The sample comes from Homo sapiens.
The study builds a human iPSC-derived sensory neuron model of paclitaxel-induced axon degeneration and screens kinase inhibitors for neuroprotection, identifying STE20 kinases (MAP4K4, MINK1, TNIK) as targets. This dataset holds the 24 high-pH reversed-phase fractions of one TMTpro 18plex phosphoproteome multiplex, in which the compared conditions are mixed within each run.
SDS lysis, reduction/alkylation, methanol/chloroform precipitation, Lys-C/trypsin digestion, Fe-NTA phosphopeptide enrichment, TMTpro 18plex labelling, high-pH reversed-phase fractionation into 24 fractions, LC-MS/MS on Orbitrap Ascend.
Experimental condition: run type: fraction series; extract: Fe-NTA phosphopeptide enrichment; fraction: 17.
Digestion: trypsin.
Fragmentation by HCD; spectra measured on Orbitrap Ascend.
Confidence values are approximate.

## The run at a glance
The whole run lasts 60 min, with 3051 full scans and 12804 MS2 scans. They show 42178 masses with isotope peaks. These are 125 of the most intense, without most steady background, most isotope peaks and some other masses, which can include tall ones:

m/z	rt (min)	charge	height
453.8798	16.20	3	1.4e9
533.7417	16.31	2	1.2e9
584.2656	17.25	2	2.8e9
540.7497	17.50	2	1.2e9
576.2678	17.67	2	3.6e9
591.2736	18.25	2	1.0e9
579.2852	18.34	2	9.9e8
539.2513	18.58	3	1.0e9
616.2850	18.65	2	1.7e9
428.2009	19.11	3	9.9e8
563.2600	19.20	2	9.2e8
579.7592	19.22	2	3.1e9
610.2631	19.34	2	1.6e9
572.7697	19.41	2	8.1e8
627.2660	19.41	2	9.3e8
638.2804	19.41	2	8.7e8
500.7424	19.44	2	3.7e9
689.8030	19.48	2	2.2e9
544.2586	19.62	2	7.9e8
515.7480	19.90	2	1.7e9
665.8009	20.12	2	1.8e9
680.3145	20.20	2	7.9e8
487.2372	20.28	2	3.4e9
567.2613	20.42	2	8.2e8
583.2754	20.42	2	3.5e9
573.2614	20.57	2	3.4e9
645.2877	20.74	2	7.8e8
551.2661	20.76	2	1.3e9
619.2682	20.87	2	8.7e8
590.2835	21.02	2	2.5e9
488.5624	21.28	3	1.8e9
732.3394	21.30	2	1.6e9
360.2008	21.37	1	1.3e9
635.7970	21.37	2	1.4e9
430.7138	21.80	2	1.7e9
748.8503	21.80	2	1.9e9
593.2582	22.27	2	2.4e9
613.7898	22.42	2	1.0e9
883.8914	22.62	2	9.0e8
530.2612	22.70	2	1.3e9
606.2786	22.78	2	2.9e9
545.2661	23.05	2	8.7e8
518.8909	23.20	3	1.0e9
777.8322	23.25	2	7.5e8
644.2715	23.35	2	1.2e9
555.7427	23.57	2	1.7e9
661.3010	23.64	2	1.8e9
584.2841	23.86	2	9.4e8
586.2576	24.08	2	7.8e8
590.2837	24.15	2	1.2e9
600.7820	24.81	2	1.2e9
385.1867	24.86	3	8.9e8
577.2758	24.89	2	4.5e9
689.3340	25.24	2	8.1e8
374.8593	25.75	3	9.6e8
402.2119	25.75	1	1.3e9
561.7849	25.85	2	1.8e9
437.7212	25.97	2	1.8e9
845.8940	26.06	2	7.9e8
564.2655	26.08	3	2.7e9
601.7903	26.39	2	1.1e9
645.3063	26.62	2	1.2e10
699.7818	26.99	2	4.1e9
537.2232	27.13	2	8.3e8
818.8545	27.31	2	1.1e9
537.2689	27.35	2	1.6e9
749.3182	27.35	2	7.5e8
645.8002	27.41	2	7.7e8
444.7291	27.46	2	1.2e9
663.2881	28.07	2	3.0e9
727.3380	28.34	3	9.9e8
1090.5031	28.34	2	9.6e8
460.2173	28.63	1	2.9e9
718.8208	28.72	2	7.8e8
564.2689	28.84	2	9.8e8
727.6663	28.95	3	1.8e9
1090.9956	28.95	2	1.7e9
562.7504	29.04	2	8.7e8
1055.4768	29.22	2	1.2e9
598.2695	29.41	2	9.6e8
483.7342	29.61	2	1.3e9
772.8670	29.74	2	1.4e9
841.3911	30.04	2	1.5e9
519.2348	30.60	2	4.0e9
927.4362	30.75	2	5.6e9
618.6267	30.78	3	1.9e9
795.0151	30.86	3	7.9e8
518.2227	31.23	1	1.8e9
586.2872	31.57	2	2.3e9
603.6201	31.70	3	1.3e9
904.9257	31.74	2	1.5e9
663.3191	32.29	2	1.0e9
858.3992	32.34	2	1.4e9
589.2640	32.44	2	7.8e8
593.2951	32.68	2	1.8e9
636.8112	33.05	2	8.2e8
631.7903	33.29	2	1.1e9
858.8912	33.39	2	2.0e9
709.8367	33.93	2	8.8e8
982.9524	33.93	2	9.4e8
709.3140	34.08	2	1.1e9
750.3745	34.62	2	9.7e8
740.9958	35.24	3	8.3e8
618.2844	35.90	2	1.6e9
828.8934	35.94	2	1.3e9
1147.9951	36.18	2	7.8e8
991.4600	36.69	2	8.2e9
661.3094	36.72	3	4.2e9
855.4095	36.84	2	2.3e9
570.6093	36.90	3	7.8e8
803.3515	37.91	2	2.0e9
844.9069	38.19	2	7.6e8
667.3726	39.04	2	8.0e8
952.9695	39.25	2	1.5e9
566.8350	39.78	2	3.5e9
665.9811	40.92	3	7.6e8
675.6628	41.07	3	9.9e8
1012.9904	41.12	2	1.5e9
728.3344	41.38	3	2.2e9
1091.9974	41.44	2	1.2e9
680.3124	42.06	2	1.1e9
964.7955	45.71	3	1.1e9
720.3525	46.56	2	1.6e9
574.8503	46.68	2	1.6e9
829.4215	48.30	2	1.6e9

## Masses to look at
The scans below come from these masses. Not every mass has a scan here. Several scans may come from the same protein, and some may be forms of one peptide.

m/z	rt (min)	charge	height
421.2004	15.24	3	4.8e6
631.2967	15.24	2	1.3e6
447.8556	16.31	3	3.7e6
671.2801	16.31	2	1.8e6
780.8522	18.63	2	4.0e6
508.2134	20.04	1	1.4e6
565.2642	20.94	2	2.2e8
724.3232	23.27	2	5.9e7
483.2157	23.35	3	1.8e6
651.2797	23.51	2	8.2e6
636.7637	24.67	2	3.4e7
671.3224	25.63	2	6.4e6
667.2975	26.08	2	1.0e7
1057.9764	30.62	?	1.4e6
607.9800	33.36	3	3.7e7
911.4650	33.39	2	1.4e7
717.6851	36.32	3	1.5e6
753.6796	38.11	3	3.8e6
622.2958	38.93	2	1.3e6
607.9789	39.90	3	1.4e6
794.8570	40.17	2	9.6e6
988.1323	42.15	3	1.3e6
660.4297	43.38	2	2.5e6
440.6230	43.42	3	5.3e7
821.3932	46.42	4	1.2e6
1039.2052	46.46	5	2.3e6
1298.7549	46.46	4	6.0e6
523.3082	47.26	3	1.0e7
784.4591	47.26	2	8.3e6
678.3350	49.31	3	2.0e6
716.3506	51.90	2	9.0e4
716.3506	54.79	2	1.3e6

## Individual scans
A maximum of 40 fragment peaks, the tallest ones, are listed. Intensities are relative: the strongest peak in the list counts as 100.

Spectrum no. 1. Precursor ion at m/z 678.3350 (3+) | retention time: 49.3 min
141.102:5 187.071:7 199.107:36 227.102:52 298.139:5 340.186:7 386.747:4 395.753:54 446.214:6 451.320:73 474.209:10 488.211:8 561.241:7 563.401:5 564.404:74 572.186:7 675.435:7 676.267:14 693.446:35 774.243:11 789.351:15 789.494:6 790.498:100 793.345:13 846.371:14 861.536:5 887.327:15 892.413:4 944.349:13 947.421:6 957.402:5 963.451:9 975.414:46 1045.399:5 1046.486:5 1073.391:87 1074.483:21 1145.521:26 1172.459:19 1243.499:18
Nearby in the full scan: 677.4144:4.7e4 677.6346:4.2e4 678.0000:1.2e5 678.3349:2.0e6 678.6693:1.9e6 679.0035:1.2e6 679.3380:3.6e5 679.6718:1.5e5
Annotation:
m/z 451.320: y1
m/z 564.404: y2
m/z 693.446: y3
m/z 790.498: y4
m/z 395.753: y4^2
m/z 861.536: y5
m/z 572.186: b5
m/z 774.243: b7
m/z 887.327: b8
m/z 944.349: b9
m/z 1073.391: b10
m/z 1172.459: b11
m/z 1243.499: b12
m/z 675.435: y3-H2O
m/z 386.747: y4-H2O^2
m/z 474.209: b5-H3PO4
m/z 561.241: b6-H3PO4
m/z 676.267: b7-H3PO4
m/z 789.351: b8-H3PO4
m/z 846.371: b9-H3PO4
m/z 975.414: b10-H3PO4
m/z 488.211: b10-H3PO4^2
m/z 1074.483: b11-H3PO4
m/z 1145.521: b12-H3PO4
m/z 1045.399: a10
m/z 187.071: GE internal
m/z 199.107: PE-CO internal
m/z 227.102: PE internal
m/z 298.139: APE internal
m/z 340.186: PEI internal
Peptide candidates:
1. [Acetyl]-AS[Phospho]PGHSDLGEVAPEIK[TMTpro], probability 0.95
Protein: Isoform 2 of Up-regulator of cell proliferation (URGCP, Q8TCY9-2)

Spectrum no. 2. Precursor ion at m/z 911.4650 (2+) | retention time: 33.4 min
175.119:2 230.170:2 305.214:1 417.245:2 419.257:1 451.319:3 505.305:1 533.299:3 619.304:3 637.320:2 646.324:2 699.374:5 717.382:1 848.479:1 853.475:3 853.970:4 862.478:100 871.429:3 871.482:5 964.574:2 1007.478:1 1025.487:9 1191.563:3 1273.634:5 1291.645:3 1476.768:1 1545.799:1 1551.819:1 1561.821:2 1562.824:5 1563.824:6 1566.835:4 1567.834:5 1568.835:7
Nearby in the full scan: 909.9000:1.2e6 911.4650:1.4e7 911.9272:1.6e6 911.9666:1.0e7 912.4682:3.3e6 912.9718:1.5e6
Annotation:
m/z 451.319: y1
m/z 964.574: y5
m/z 417.245: y4-H2O^2
m/z 1273.634: b8-H3PO4
m/z 637.320: b8-H3PO4^2
m/z 862.478: precursor-H3PO4^2
m/z 305.214: whole tag
Peptide candidates:
1. [TMTpro]-S[Phospho]QEELREDK[TMTpro], probability 0.90
Protein: Afadin (AFDN, P55196)

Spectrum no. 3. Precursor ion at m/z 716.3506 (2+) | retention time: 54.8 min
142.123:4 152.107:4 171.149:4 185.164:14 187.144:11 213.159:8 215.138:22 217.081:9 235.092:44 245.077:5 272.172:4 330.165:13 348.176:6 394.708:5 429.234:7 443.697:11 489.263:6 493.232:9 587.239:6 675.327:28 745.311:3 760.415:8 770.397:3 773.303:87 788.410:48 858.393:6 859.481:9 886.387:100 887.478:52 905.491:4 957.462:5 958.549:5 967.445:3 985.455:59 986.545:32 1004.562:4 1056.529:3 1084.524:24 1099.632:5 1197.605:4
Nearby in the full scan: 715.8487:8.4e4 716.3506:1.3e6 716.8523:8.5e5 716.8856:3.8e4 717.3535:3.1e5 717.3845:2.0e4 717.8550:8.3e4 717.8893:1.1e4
Annotation:
m/z 235.092: y2
m/z 348.176: y3
m/z 587.239: b2
m/z 773.303: b4
m/z 886.387: b5
m/z 985.455: b6
m/z 1084.524: b7
m/z 1197.605: b8
m/z 217.081: y2-H2O
m/z 330.165: y3-H2O
m/z 429.234: y4-H2O
m/z 489.263: b2-H3PO4
m/z 675.327: b4-H3PO4
m/z 788.410: b5-H3PO4
m/z 887.478: b6-H3PO4
m/z 967.445: b6-H2O
m/z 986.545: b7-H3PO4
m/z 1099.632: b8-H3PO4
m/z 745.311: a4
m/z 858.393: a5
m/z 957.462: a6
m/z 1056.529: a7
m/z 185.164: LV-CO internal
m/z 187.144: LT-CO internal
m/z 213.159: LV internal
m/z 215.138: LT internal
Peptide candidates:
1. [TMTpro]-S[Phospho]DGELVVLTD, probability 0.99
Protein: Transcription factor SOX-13 (SOX13, Q9UN79)

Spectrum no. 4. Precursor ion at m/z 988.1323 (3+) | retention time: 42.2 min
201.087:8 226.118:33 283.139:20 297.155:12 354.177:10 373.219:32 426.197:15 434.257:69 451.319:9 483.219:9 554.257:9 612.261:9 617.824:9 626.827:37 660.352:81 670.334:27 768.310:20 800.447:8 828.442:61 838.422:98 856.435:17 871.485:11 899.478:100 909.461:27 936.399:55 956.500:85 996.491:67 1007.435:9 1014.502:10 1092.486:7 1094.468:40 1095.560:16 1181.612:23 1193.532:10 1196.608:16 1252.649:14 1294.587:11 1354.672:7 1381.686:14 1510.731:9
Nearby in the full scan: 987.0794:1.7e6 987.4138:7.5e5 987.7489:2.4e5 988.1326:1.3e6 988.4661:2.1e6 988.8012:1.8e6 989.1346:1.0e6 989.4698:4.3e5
Annotation:
m/z 373.219: y3
m/z 768.310: y6
m/z 936.399: y8
m/z 1007.435: y9
m/z 1094.468: y10
m/z 1193.532: y11
m/z 1294.587: y12
m/z 434.257: b1
m/z 660.352: b3
m/z 828.442: b5
m/z 899.478: b6
m/z 956.500: b7
m/z 1181.612: b9
m/z 1252.649: b10
m/z 1381.686: b11
m/z 1510.731: b12
m/z 670.334: y6-H3PO4
m/z 838.422: y8-H3PO4
m/z 909.461: y9-H3PO4
m/z 996.491: y10-H3PO4
m/z 1095.560: y11-H3PO4
m/z 1196.608: y12-H3PO4
m/z 1354.672: y14-H3PO4
m/z 800.447: a5
m/z 871.485: a6
m/z 201.087: AE internal
m/z 226.118: PQ internal
m/z 283.139: GPQ internal
m/z 297.155: PQA internal
m/z 354.177: AGPQ internal
m/z 426.197: PQAE internal
Peptide candidates:
1. [TMTpro]-EPEPAAGPQAEESATVSAPAPMS[Phospho]PTR, probability 0.99
Protein: Sodium channel modifier 1 (SCNM1, Q9BWG6)

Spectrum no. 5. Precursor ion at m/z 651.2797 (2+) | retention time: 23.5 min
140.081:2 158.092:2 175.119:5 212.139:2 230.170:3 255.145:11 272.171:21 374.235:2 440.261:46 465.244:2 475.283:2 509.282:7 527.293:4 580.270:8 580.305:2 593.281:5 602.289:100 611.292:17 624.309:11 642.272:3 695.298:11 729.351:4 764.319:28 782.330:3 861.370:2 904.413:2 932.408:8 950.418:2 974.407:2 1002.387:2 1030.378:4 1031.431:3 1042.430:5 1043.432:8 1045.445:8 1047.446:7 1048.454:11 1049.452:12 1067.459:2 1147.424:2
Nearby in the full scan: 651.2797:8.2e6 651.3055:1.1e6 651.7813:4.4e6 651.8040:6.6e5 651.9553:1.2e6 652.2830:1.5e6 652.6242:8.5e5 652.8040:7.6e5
Annotation:
m/z 175.119: y1
m/z 272.171: y2
m/z 440.261: y4
m/z 465.244: b1
m/z 580.270: b2
m/z 695.298: b3
m/z 1030.378: b6
m/z 158.092: y1-NH3
m/z 255.145: y2-NH3
m/z 509.282: y5-H3PO4
m/z 624.309: y6-H3PO4
m/z 764.319: b4-H3PO4
m/z 861.370: b5-H3PO4
m/z 932.408: b6-H3PO4
m/z 1002.387: a6
m/z 602.289: precursor-H3PO4^2
m/z 642.272: precursor-H2O^2
Peptide candidates:
1. [TMTpro]-C[Carbamidomethyl]DDS[Phospho]PAPR, probability 0.99
Protein: Regulator of nonsense transcripts 3A (UPF3A, Q9H1J1)

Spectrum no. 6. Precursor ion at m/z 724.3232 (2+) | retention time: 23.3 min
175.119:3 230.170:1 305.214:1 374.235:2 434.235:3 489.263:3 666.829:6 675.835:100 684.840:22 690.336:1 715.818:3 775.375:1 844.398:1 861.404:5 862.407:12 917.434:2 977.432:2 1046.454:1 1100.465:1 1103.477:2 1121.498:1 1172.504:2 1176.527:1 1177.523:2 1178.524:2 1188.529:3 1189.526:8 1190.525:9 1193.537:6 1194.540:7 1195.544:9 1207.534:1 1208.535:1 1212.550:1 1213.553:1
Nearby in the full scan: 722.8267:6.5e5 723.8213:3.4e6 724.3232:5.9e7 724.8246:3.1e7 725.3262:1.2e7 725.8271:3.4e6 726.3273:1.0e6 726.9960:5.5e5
Annotation:
m/z 175.119: y1
m/z 434.235: y4
m/z 861.404: y9
m/z 489.263: b2-H3PO4
m/z 690.336: b5-H3PO4
m/z 715.818: precursor-NH3^2
m/z 305.214: whole tag
Peptide candidates:
1. [TMTpro]-S[Phospho]DSGGPESATR, probability 0.90
Protein: Sal-like protein 1 (SALL1, Q9NSC2)

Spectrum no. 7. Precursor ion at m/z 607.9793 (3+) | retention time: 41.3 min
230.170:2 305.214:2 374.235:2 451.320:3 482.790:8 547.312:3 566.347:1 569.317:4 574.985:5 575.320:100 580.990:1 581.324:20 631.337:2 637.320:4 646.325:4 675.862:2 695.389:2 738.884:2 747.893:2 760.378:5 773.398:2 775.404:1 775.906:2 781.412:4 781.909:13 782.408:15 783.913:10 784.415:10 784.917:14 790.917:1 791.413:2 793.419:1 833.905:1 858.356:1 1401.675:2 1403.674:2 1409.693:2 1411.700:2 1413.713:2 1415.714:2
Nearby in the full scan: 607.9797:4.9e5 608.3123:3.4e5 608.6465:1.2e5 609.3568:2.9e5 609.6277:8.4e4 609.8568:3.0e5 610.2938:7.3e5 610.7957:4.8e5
Annotation:
m/z 451.320: y1
m/z 566.347: y2
m/z 695.389: y3
m/z 482.790: y5^2
m/z 547.312: y6^2
m/z 675.862: y8^2
m/z 858.356: b4
m/z 631.337: b3-H3PO4
m/z 760.378: b4-H3PO4
m/z 637.320: b8-H3PO4^2
m/z 575.320: precursor-H3PO4^3
m/z 305.214: whole tag
Peptide candidates:
1. [TMTpro]-S[Phospho]QEELREDK[TMTpro], probability 0.95
Protein: Afadin (AFDN, P55196)

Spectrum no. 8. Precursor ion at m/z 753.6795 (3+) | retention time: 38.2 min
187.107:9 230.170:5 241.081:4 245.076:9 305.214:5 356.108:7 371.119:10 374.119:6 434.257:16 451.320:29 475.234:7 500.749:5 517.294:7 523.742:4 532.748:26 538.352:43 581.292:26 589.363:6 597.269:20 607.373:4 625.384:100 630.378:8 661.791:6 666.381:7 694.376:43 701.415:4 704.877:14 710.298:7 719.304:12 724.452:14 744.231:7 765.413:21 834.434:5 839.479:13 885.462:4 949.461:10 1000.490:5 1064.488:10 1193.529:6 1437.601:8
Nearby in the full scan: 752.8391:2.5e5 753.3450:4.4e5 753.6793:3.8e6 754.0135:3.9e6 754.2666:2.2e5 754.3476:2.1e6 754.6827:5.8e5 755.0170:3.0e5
Annotation:
m/z 451.320: y1
m/z 538.352: y2
m/z 625.384: y3
m/z 724.452: y4
m/z 839.479: y5
m/z 434.257: b1
m/z 581.292: b2
m/z 694.376: b3
m/z 765.413: b4
m/z 607.373: y3-H2O
m/z 517.294: b2-CH4SO
m/z 630.378: b3-CH4SO
m/z 701.415: b4-CH4SO
m/z 834.434: b5-H3PO4
m/z 949.461: b6-H3PO4
m/z 1064.488: b7-H3PO4
m/z 1193.529: b8-H3PO4
m/z 1437.601: b10-H3PO4
m/z 666.381: a3
m/z 187.107: VS internal
m/z 245.076: DE internal
m/z 356.108: DEE-H2O internal
m/z 374.119: DEE internal
m/z 305.214: whole tag
Peptide candidates:
1. [TMTpro]-EM[Oxidation]LAS[Phospho]DDEEDVSSK[TMTpro], probability 0.99
Protein: Nexilin (NEXN, Q0ZGT2)

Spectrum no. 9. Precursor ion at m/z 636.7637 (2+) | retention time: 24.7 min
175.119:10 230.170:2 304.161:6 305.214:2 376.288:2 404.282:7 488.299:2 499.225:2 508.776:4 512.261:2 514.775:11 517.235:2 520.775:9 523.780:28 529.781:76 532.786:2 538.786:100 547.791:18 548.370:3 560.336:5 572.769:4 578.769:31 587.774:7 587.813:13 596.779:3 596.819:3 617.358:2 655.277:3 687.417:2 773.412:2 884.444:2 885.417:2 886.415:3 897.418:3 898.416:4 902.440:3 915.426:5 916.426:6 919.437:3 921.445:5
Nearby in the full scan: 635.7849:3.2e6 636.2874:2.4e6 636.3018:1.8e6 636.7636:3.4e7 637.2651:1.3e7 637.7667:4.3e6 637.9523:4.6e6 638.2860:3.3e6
Annotation:
m/z 175.119: y1
m/z 304.161: y2
m/z 404.282: b1
m/z 517.235: y5-H3PO4
m/z 560.336: b3-H3PO4
m/z 617.358: b4-H3PO4
m/z 376.288: a1
m/z 587.774: precursor-H3PO4^2
m/z 305.214: whole tag
Peptide candidates:
1. [TMTpro]-VSS[Phospho]GSS[Phospho]ER, probability 0.35
2. [TMTpro]-VSS[Phospho]GS[Phospho]SER, probability 0.25
3. [TMTpro]-VS[Phospho]SGSS[Phospho]ER, probability 0.20
4. [TMTpro]-VS[Phospho]SGS[Phospho]SER, probability 0.10
Protein: Cytokine-like nuclear factor N-PAC (GLYR1, Q49A26)

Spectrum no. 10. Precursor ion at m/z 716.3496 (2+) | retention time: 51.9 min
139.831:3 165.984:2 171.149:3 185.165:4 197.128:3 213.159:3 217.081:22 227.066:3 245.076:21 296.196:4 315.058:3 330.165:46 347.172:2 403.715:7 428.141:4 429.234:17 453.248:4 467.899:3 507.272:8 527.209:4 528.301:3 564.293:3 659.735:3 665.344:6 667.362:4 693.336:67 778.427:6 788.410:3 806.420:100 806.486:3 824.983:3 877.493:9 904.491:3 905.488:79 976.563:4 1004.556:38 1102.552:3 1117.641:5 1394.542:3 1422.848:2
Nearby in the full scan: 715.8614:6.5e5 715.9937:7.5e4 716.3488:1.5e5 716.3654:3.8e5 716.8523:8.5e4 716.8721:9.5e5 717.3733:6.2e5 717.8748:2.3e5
Annotation:
m/z 315.058: y2
m/z 428.141: y3
m/z 527.209: y4
m/z 507.272: b2
m/z 564.293: b3
m/z 693.336: b4
m/z 806.420: b5
m/z 905.488: b6
m/z 1004.556: b7
m/z 1117.641: b8
m/z 217.081: y2-H3PO4
m/z 330.165: y3-H3PO4
m/z 429.234: y4-H3PO4
m/z 528.301: y5-H3PO4
m/z 788.410: b5-H2O
m/z 665.344: a4
m/z 778.427: a5
m/z 877.493: a6
m/z 976.563: a7
m/z 667.362: precursor-H3PO4^2
m/z 185.165: LV-CO internal
m/z 213.159: LV internal
Peptide candidates:
1. [TMTpro]-SDGELVVLT[Phospho]D, probability 0.99
Protein: Transcription factor SOX-13 (SOX13, Q9UN79)

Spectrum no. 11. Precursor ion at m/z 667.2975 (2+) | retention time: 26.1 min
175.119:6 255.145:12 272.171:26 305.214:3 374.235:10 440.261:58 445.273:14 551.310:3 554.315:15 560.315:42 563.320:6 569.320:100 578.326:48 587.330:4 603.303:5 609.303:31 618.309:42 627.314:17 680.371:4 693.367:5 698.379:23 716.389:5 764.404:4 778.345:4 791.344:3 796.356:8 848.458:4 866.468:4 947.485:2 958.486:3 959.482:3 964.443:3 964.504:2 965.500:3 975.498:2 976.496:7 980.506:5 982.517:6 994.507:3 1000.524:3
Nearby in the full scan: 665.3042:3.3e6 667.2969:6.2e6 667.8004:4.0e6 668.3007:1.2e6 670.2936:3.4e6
Annotation:
m/z 175.119: y1
m/z 272.171: y2
m/z 440.261: y4
m/z 791.344: y7
m/z 255.145: y2-NH3
m/z 693.367: y7-H3PO4
m/z 764.404: y8-H3PO4
m/z 445.273: b2-H3PO4
m/z 796.356: b5-H3PO4
m/z 964.443: b7-H3PO4
m/z 618.309: precursor-H3PO4^2
m/z 305.214: whole tag
Peptide candidates:
1. [TMTpro]-S[Phospho]APS[Phospho]SPAPR, probability 0.55
2. [TMTpro]-S[Phospho]APSS[Phospho]PAPR, probability 0.40
Protein: DENN domain-containing protein 4B (DENND4B, O75064)

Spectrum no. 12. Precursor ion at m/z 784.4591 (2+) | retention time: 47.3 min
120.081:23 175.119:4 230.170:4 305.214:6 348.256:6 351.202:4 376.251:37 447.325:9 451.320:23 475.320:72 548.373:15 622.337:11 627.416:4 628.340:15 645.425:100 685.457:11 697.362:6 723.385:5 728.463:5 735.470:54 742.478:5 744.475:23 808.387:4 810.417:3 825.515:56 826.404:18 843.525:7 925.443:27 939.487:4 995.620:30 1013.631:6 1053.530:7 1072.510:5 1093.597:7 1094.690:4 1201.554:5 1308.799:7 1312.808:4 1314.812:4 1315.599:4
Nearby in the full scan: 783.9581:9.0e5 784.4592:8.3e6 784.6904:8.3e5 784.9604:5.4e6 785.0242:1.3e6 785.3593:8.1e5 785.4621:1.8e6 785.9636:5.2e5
Annotation:
m/z 451.320: y1
m/z 548.373: y2
m/z 645.425: y3
m/z 1093.597: y7
m/z 376.251: b1
m/z 475.320: b2
m/z 685.457: b4
m/z 742.478: b5
m/z 627.416: y3-H2O
m/z 728.463: y4-H3PO4
m/z 995.620: y7-H3PO4
m/z 1094.690: y8-H3PO4
m/z 825.515: b6-H3PO4
m/z 348.256: a1
m/z 447.325: a2
m/z 735.470: precursor-H3PO4^2
m/z 305.214: whole tag
Peptide candidates:
1. [TMTpro]-AVPIGT[Phospho]PPK[TMTpro], probability 0.99
Protein: Protein PAT1 homolog 1 (PATL1, Q86TB9)

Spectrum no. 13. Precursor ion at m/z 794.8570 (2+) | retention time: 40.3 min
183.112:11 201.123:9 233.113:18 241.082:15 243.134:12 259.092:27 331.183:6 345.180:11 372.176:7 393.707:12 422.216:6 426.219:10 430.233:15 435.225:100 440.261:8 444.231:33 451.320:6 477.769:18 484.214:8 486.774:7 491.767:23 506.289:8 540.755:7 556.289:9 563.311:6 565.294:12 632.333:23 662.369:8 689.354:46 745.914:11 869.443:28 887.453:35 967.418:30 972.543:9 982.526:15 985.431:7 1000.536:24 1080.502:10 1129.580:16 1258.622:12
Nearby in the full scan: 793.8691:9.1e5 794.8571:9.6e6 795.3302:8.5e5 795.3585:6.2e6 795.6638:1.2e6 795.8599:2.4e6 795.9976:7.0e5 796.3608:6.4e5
Annotation:
m/z 233.113: y2
m/z 506.289: b3
m/z 563.311: b4
m/z 985.431: b8
m/z 632.333: b5-H3PO4
m/z 689.354: b6-H3PO4
m/z 887.453: b8-H3PO4
m/z 967.418: b8-H2O
m/z 1000.536: b9-H3PO4
m/z 1080.502: b9-H2O
m/z 1129.580: b10-H3PO4
m/z 1258.622: b11-H3PO4
m/z 372.176: IEE internal
Peptide candidates:
1. [TMTpro]-GGSGS[Phospho]GPTIEEVD, probability 0.99
Protein: Heat shock 70 kDa protein 1A (HSPA1A, P0DMV8)

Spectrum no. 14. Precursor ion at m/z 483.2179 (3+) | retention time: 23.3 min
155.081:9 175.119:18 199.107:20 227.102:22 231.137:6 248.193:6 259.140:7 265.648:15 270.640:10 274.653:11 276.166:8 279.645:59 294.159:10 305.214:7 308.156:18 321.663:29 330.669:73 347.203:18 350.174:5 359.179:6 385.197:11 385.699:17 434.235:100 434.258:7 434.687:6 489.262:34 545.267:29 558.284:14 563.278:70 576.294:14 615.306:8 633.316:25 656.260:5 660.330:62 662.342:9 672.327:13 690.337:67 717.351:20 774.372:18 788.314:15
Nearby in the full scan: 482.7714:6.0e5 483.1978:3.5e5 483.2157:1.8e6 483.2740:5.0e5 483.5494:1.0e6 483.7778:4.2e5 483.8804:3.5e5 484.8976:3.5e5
Annotation:
m/z 175.119: y1
m/z 276.166: y2
m/z 347.203: y3
m/z 434.235: y4
m/z 563.278: y5
m/z 660.330: y6
m/z 330.669: y6^2
m/z 717.351: y7
m/z 359.179: y7^2
m/z 774.372: y8
m/z 788.314: b5
m/z 259.140: y2-NH3
m/z 545.267: y5-H2O
m/z 321.663: y6-H2O^2
m/z 350.174: y7-H2O^2
m/z 489.262: b2-H3PO4
m/z 576.294: b3-H3PO4
m/z 656.260: b3-H2O
m/z 633.316: b4-H3PO4
m/z 690.337: b5-H3PO4
m/z 155.081: GP internal
m/z 199.107: PE-CO internal
m/z 227.102: PE internal
m/z 305.214: whole tag
Peptide candidates:
1. [TMTpro]-S[Phospho]DSGGPESATR, probability 0.90
2. [TMTpro]-SDS[Phospho]GGPESATR, probability 0.05
Protein: Sal-like protein 1 (SALL1, Q9NSC2)

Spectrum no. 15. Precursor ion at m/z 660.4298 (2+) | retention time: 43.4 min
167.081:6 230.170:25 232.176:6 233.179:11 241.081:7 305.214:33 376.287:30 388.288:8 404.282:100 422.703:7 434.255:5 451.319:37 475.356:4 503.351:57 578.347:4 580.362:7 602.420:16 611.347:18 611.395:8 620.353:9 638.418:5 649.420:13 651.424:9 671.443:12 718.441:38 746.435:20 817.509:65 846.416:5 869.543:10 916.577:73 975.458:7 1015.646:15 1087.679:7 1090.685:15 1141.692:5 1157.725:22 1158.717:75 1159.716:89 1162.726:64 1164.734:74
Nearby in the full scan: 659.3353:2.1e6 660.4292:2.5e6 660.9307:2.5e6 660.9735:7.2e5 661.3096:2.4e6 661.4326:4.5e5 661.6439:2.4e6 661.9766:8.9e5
Annotation:
m/z 451.319: y1
m/z 649.420: y3
m/z 718.441: y4
m/z 817.509: y5
m/z 916.577: y6
m/z 404.282: b1
m/z 503.351: b2
m/z 602.420: b3
m/z 671.443: b4
m/z 869.543: b6
m/z 376.287: a1
m/z 475.356: a2
m/z 651.424: precursor-H2O^2
m/z 167.081: S[Dehydrated]P internal
m/z 305.214: whole tag
Peptide candidates:
1. [TMTpro]-VVVS[Dehydrated]PTK[TMTpro], probability 0.90
Protein: Nucleolin (NCL, P19338)

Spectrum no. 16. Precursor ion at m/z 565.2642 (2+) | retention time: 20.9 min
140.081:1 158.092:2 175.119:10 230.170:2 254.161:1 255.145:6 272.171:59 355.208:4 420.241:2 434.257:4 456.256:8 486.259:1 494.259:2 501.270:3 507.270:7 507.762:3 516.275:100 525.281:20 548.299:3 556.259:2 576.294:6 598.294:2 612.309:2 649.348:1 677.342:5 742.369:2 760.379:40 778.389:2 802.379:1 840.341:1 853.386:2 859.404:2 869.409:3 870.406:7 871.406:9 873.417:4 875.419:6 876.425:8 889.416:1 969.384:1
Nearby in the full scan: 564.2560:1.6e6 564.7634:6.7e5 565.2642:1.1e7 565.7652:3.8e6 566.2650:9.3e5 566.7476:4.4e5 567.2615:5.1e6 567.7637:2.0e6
Annotation:
m/z 175.119: y1
m/z 272.171: y2
m/z 456.256: y4
m/z 420.241: b1
m/z 507.270: b2
m/z 158.092: y1-NH3
m/z 254.161: y2-H2O
m/z 255.145: y2-NH3
m/z 525.281: y5-H3PO4
m/z 612.309: y6-H3PO4
m/z 576.294: b3-H3PO4
m/z 760.379: b5-H3PO4
m/z 840.341: b5-H2O
m/z 516.275: precursor-H3PO4^2
m/z 556.259: precursor-H2O^2
Peptide candidates:
1. [TMTpro]-DSS[Phospho]PSPR, probability 0.80
2. [TMTpro]-DSSPS[Phospho]PR, probability 0.15
Protein: Adenomatous polyposis coli protein 2 (APC2, O95996)

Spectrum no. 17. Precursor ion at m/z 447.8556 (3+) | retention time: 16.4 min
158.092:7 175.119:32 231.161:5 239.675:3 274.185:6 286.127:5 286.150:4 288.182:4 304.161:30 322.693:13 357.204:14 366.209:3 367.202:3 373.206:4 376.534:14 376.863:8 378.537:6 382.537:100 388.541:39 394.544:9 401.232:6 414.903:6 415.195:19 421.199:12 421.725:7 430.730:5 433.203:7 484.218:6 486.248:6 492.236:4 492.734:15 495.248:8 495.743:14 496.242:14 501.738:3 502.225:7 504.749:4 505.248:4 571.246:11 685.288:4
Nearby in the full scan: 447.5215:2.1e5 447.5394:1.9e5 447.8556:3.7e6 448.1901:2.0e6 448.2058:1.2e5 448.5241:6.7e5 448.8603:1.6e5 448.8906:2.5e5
Annotation:
m/z 175.119: y1
m/z 304.161: y2
m/z 433.203: y3
m/z 231.161: b1^2
m/z 288.182: b2^2
m/z 158.092: y1-NH3
m/z 286.150: y2-H2O
m/z 502.225: y4-H3PO4
m/z 322.693: b3-H3PO4^2
m/z 415.195: precursor-H3PO4^3
Peptide candidates:
1. [TMTpro]-RNS[Phospho]S[Phospho]EER, probability 0.99
Protein: Cytokine-like nuclear factor N-PAC (GLYR1, Q49A26)

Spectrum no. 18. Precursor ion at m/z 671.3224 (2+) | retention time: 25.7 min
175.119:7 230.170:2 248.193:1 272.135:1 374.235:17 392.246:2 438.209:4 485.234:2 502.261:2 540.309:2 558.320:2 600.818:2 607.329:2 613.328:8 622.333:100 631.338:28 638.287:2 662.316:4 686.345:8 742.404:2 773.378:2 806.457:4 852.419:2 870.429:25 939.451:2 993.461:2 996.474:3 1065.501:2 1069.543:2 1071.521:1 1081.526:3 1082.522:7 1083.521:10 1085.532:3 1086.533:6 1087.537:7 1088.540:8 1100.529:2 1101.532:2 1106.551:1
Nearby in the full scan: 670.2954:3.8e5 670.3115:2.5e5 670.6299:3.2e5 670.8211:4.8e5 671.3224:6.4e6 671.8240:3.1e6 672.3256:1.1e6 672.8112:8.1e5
Annotation:
m/z 175.119: y1
m/z 502.261: y4
m/z 686.345: y6
m/z 773.378: y7
m/z 870.429: y8
m/z 485.234: y4-NH3
m/z 852.419: y8-H2O
m/z 558.320: b3-H3PO4
m/z 638.287: b3-H2O
m/z 742.404: b5-H3PO4
m/z 1069.543: b8-H3PO4
m/z 622.333: precursor-H3PO4^2
m/z 662.316: precursor-H2O^2
Peptide candidates:
1. [TMTpro]-S[Phospho]PSPSPTER, probability 0.99
Protein: Protein PML (PML, P29590)

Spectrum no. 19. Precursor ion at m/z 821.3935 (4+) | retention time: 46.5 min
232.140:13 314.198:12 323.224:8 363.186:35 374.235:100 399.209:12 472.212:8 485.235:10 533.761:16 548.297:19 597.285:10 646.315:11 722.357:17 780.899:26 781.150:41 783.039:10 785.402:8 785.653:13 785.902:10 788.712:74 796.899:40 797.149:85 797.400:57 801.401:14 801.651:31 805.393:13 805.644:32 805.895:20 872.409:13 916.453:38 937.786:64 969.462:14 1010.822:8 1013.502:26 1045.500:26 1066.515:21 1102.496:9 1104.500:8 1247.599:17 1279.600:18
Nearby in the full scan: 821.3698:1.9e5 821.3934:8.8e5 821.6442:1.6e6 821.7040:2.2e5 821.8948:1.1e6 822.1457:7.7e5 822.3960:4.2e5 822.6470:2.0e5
Annotation:
m/z 232.140: y2
m/z 646.315: y6
m/z 872.409: y8
m/z 969.462: y9
m/z 485.235: y9^2
m/z 1066.515: y10
m/z 533.761: y10^2
m/z 1045.500: y19^2
m/z 1279.600: y23^2
m/z 937.786: y25^3
m/z 472.212: b1
m/z 363.186: b3^2
m/z 597.285: b7^2
m/z 1013.502: y19-CH4SO^2
m/z 1247.599: y23-CH4SO^2
m/z 314.198: b3-H3PO4^2
m/z 805.393: b4-NH3
m/z 548.297: b7-H3PO4^2
m/z 796.899: precursor-H3PO4^4
m/z 722.357: PRPQQD internal
m/z 797.149: precursor-H3PO4^4+i
m/z 797.400: precursor-H3PO4^4+2i
Peptide candidates:
1. [TMTpro]-S[Phospho]PRPQQDPARPQEPTM[Oxidation]PPPETPSEGR, probability 0.90
Protein: Protein PML (PML, P29590)

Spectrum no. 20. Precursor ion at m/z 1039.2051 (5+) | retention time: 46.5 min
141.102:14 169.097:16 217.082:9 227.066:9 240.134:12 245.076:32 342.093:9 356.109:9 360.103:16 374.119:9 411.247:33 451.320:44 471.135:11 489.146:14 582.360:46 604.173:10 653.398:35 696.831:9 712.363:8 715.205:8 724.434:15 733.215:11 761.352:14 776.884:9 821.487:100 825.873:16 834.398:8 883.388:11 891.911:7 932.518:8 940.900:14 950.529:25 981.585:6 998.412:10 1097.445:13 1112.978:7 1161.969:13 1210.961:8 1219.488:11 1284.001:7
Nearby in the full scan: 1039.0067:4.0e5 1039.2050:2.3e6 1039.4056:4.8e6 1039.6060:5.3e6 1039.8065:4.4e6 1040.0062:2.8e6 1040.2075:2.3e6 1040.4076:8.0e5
Annotation:
m/z 451.320: y1
m/z 582.360: y2
m/z 653.398: y3
m/z 724.434: y4
m/z 821.487: y5
m/z 411.247: y5^2
m/z 950.529: y6
m/z 981.585: b3
m/z 696.831: b6^2
m/z 761.352: b7^2
m/z 825.873: b8^2
m/z 883.388: b9^2
m/z 940.900: b10^2
m/z 998.412: b11^2
m/z 1210.961: b14^2
m/z 932.518: y6-H2O
m/z 712.363: b7-H3PO4^2
m/z 776.884: b8-H3PO4^2
m/z 834.398: b9-H3PO4^2
m/z 891.911: b10-H3PO4^2
m/z 1097.445: b13-H3PO4^2
m/z 1161.969: b14-H3PO4^2
m/z 1219.488: b15-H3PO4^2
m/z 1284.001: b16-H3PO4^2
m/z 141.102: PA-CO internal
m/z 169.097: PA internal
m/z 217.082: ED-CO internal
m/z 227.066: ED-H2O internal
m/z 240.134: PAA internal
m/z 245.076: ED internal
m/z 342.093: EDD-H2O internal
m/z 356.109: DEE-H2O internal
m/z 360.103: EDD internal
m/z 374.119: DEE internal
m/z 489.146: EEDD internal
Peptide candidates:
1. [TMTpro]-K[TMTpro]EDS[Phospho]DEEEDDDS[Phospho]EEDEEDDEDEDEDEDEIEPAAMK[TMTpro], probability 0.99
Protein: Nucleolin (NCL, P19338)

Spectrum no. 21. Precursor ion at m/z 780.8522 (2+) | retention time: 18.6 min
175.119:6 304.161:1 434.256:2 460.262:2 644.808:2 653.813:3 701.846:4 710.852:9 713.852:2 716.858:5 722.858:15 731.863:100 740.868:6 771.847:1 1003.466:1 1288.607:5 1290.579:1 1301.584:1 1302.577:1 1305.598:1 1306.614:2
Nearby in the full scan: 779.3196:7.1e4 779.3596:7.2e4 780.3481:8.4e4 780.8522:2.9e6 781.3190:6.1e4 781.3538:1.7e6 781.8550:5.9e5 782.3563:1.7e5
Annotation:
m/z 175.119: y1
m/z 434.256: b1
m/z 1288.607: b10-H3PO4
m/z 644.808: b10-H3PO4^2
m/z 731.863: precursor-H3PO4^2
m/z 771.847: precursor-H2O^2
Peptide candidates:
1. [TMTpro]-ERGEEAAGS[Phospho]DR, probability 0.60
Protein: Adenomatous polyposis coli protein 2 (APC2, O95996), if the peptide is right

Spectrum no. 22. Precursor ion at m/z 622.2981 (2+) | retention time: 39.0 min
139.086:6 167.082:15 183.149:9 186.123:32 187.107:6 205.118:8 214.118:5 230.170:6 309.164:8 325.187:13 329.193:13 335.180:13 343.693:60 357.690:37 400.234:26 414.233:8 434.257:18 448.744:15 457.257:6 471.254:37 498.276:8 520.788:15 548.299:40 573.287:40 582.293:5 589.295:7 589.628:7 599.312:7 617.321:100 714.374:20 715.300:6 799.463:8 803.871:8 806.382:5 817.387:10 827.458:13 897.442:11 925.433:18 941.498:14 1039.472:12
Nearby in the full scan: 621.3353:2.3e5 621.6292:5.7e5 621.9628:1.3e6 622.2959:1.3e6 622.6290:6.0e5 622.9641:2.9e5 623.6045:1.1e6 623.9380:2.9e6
Annotation:
m/z 205.118: y2
m/z 434.257: b1
m/z 548.299: b2
m/z 715.300: b3
m/z 925.433: b5
m/z 1039.472: b6
m/z 187.107: y2-H2O
m/z 414.233: y4-H2O
m/z 617.321: b3-H3PO4
m/z 714.374: b4-H3PO4
m/z 827.458: b5-H3PO4
m/z 941.498: b6-H3PO4
m/z 897.442: a5
m/z 325.187: PLN internal
Peptide candidates:
1. [TMTpro]-ENS[Phospho]PLNVS, probability 0.99
Protein: Tissue factor (F3, P13726)

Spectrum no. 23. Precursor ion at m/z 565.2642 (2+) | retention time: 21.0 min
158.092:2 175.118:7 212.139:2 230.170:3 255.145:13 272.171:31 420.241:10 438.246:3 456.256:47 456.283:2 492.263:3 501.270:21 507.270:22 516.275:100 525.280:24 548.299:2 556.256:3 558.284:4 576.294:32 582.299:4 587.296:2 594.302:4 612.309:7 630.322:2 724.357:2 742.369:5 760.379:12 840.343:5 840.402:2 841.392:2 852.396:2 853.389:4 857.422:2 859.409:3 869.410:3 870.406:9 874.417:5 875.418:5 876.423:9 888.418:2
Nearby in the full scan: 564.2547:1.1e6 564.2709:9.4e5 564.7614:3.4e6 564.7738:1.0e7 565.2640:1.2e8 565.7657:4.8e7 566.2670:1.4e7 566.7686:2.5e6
Annotation:
m/z 175.118: y1
m/z 272.171: y2
m/z 456.256: y4
m/z 420.241: b1
m/z 507.270: b2
m/z 158.092: y1-NH3
m/z 255.145: y2-NH3
m/z 438.246: y4-H2O
m/z 525.280: y5-H3PO4
m/z 612.309: y6-H3PO4
m/z 576.294: b3-H3PO4
m/z 760.379: b5-H3PO4
m/z 840.343: b5-H2O
m/z 516.275: precursor-H3PO4^2
m/z 556.256: precursor-H2O^2
Peptide candidates:
1. [TMTpro]-DSS[Phospho]PSPR, probability 0.90
2. [TMTpro]-DSSPS[Phospho]PR, probability 0.10
Protein: Adenomatous polyposis coli protein 2 (APC2, O95996)

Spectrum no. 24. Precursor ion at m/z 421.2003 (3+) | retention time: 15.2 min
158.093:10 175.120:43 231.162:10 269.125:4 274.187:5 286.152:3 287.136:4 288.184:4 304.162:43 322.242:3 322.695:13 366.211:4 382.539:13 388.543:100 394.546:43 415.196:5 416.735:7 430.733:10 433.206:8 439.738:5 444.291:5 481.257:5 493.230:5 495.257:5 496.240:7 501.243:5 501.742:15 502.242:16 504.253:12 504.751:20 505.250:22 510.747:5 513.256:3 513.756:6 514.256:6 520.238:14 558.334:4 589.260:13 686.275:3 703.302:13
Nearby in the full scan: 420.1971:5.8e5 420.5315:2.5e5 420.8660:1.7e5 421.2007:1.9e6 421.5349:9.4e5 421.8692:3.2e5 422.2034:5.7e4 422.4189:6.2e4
Against scan 17, the neutral mass is about 79.97 Da lighter. Recurring here: that scan's b1^2, b2^2, y1, y2 and y3.
Annotation:
m/z 175.120: y1
m/z 304.162: y2
m/z 433.206: y3
m/z 520.238: y4
m/z 231.162: b1^2
m/z 288.184: b2^2
m/z 415.196: b4^2
m/z 158.093: y1-NH3
m/z 286.152: y2-H2O
m/z 287.136: y2-NH3
m/z 589.260: y5-H3PO4
m/z 703.302: y6-H3PO4
m/z 558.334: b2-NH3
m/z 322.695: b3-H3PO4^2
m/z 366.211: b4-H3PO4^2
m/z 430.733: b5-H3PO4^2
m/z 495.257: b6-H3PO4^2
m/z 388.543: precursor-H3PO4^3
Peptide candidates:
1. [TMTpro]-RNS[Phospho]SEER, probability 0.99
Protein: Cytokine-like nuclear factor N-PAC (GLYR1, Q49A26)

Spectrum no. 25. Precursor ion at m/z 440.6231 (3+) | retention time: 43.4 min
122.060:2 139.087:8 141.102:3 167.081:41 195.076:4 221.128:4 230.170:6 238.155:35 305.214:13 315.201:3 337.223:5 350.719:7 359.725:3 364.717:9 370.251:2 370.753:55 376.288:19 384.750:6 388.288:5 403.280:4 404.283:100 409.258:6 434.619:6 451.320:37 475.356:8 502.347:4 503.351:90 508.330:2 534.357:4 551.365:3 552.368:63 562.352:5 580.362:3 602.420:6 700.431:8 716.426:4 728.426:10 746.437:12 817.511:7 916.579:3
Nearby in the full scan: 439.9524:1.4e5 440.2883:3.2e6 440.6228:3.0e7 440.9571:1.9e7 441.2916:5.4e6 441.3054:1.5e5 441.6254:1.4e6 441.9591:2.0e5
Same neutral mass as scan 15, in a different charge state and at about the same time. The peaks in common include scan 15's b1, b2, b3, y1, y5 and y6.
Annotation:
m/z 451.320: y1
m/z 552.368: y2
m/z 359.725: y4^2
m/z 817.511: y5
m/z 409.258: y5^2
m/z 916.579: y6
m/z 404.283: b1
m/z 503.351: b2
m/z 602.420: b3
m/z 534.357: y2-H2O
m/z 700.431: y4-H2O
m/z 350.719: y4-H2O^2
m/z 376.288: a1
m/z 475.356: a2
m/z 434.619: precursor-H2O^3
m/z 139.087: S[Dehydrated]P-CO internal
m/z 167.081: S[Dehydrated]P internal
m/z 305.214: whole tag
Peptide candidates:
1. [TMTpro]-VVVS[Dehydrated]PTK[TMTpro], probability 0.85
Protein: Nucleolin (NCL, P19338)

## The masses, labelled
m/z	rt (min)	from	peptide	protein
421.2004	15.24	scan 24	[TMTpro]-RNS[Phospho]SEER	GLYR1
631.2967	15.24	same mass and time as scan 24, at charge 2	[TMTpro]-RNS[Phospho]SEER	GLYR1
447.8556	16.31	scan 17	[TMTpro]-RNS[Phospho]S[Phospho]EER	GLYR1
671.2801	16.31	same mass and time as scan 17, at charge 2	[TMTpro]-RNS[Phospho]S[Phospho]EER	GLYR1
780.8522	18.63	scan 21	[TMTpro]-ERGEEAAGS[Phospho]DR (uncertain)	APC2, if the peptide is right
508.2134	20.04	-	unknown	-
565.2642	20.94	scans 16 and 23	[TMTpro]-DSS[Phospho]PSPR (site uncertain)	APC2
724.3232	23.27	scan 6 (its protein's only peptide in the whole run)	[TMTpro]-S[Phospho]DSGGPESATR	SALL1 (rests on one peptide)
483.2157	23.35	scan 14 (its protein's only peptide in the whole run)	[TMTpro]-S[Phospho]DSGGPESATR (site uncertain)	SALL1 (rests on one peptide)
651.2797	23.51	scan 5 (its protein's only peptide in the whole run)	[TMTpro]-C[Carbamidomethyl]DDS[Phospho]PAPR	UPF3A (rests on one peptide)
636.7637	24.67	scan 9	[TMTpro]-VSS[Phospho]GSS[Phospho]ER (site uncertain)	GLYR1
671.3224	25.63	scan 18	[TMTpro]-S[Phospho]PSPSPTER	PML
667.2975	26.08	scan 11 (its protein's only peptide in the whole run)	[TMTpro]-S[Phospho]APS[Phospho]SPAPR (site uncertain)	DENND4B (rests on one peptide)
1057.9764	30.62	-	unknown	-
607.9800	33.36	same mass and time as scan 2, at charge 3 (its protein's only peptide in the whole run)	[TMTpro]-S[Phospho]QEELREDK[TMTpro]	AFDN (rests on one peptide)
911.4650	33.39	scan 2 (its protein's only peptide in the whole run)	[TMTpro]-S[Phospho]QEELREDK[TMTpro]	AFDN (rests on one peptide)
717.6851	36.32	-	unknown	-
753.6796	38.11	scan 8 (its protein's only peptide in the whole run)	[TMTpro]-EM[Oxidation]LAS[Phospho]DDEEDVSSK[TMTpro]	NEXN (rests on one peptide)
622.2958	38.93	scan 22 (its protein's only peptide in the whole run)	[TMTpro]-ENS[Phospho]PLNVS	F3 (rests on one peptide)
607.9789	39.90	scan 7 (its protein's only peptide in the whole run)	[TMTpro]-S[Phospho]QEELREDK[TMTpro]	AFDN (rests on one peptide)
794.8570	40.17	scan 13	[TMTpro]-GGSGS[Phospho]GPTIEEVD	HSPA1A
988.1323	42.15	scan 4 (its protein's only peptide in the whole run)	[TMTpro]-EPEPAAGPQAEESATVSAPAPMS[Phospho]PTR	SCNM1 (rests on one peptide)
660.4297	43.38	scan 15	[TMTpro]-VVVS[Dehydrated]PTK[TMTpro]	NCL
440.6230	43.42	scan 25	[TMTpro]-VVVS[Dehydrated]PTK[TMTpro]	NCL
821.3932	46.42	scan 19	[TMTpro]-S[Phospho]PRPQQDPARPQEPTM[Oxidation]PPPETPSEGR	PML
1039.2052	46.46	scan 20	[TMTpro]-K[TMTpro]EDS[Phospho]DEEEDDDS[Phospho]EEDEEDDEDEDEDEDEIEPAAMK[TMTpro]	NCL
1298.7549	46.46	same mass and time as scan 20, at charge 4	[TMTpro]-K[TMTpro]EDS[Phospho]DEEEDDDS[Phospho]EEDEEDDEDEDEDEDEIEPAAMK[TMTpro]	NCL
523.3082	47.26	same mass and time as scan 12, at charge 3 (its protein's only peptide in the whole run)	[TMTpro]-AVPIGT[Phospho]PPK[TMTpro]	PATL1 (rests on one peptide)
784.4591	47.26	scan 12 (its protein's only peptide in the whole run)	[TMTpro]-AVPIGT[Phospho]PPK[TMTpro]	PATL1 (rests on one peptide)
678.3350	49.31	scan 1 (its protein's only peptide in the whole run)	[Acetyl]-AS[Phospho]PGHSDLGEVAPEIK[TMTpro]	URGCP (rests on one peptide)
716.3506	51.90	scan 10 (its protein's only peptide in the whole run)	[TMTpro]-SDGELVVLT[Phospho]D	SOX13 (rests on one peptide)
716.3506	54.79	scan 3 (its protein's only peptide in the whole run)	[TMTpro]-S[Phospho]DGELVVLTD	SOX13 (rests on one peptide)

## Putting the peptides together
- Scans 9, 17 and 24: 2 peptides of Cytokine-like nuclear factor N-PAC (GLYR1, Q49A26). These scans cover residues 111-117 and 147-154 of its 553 residues.
- Scans 15, 20 and 25: 2 peptides of Nucleolin (NCL, P19338). These scans cover residues 64-70 and 142-176 of its 710 residues.
- Scans 18 and 19: 2 peptides of Protein PML (PML, P29590). These scans cover residues 8-33 and 36-44 of its 882 residues.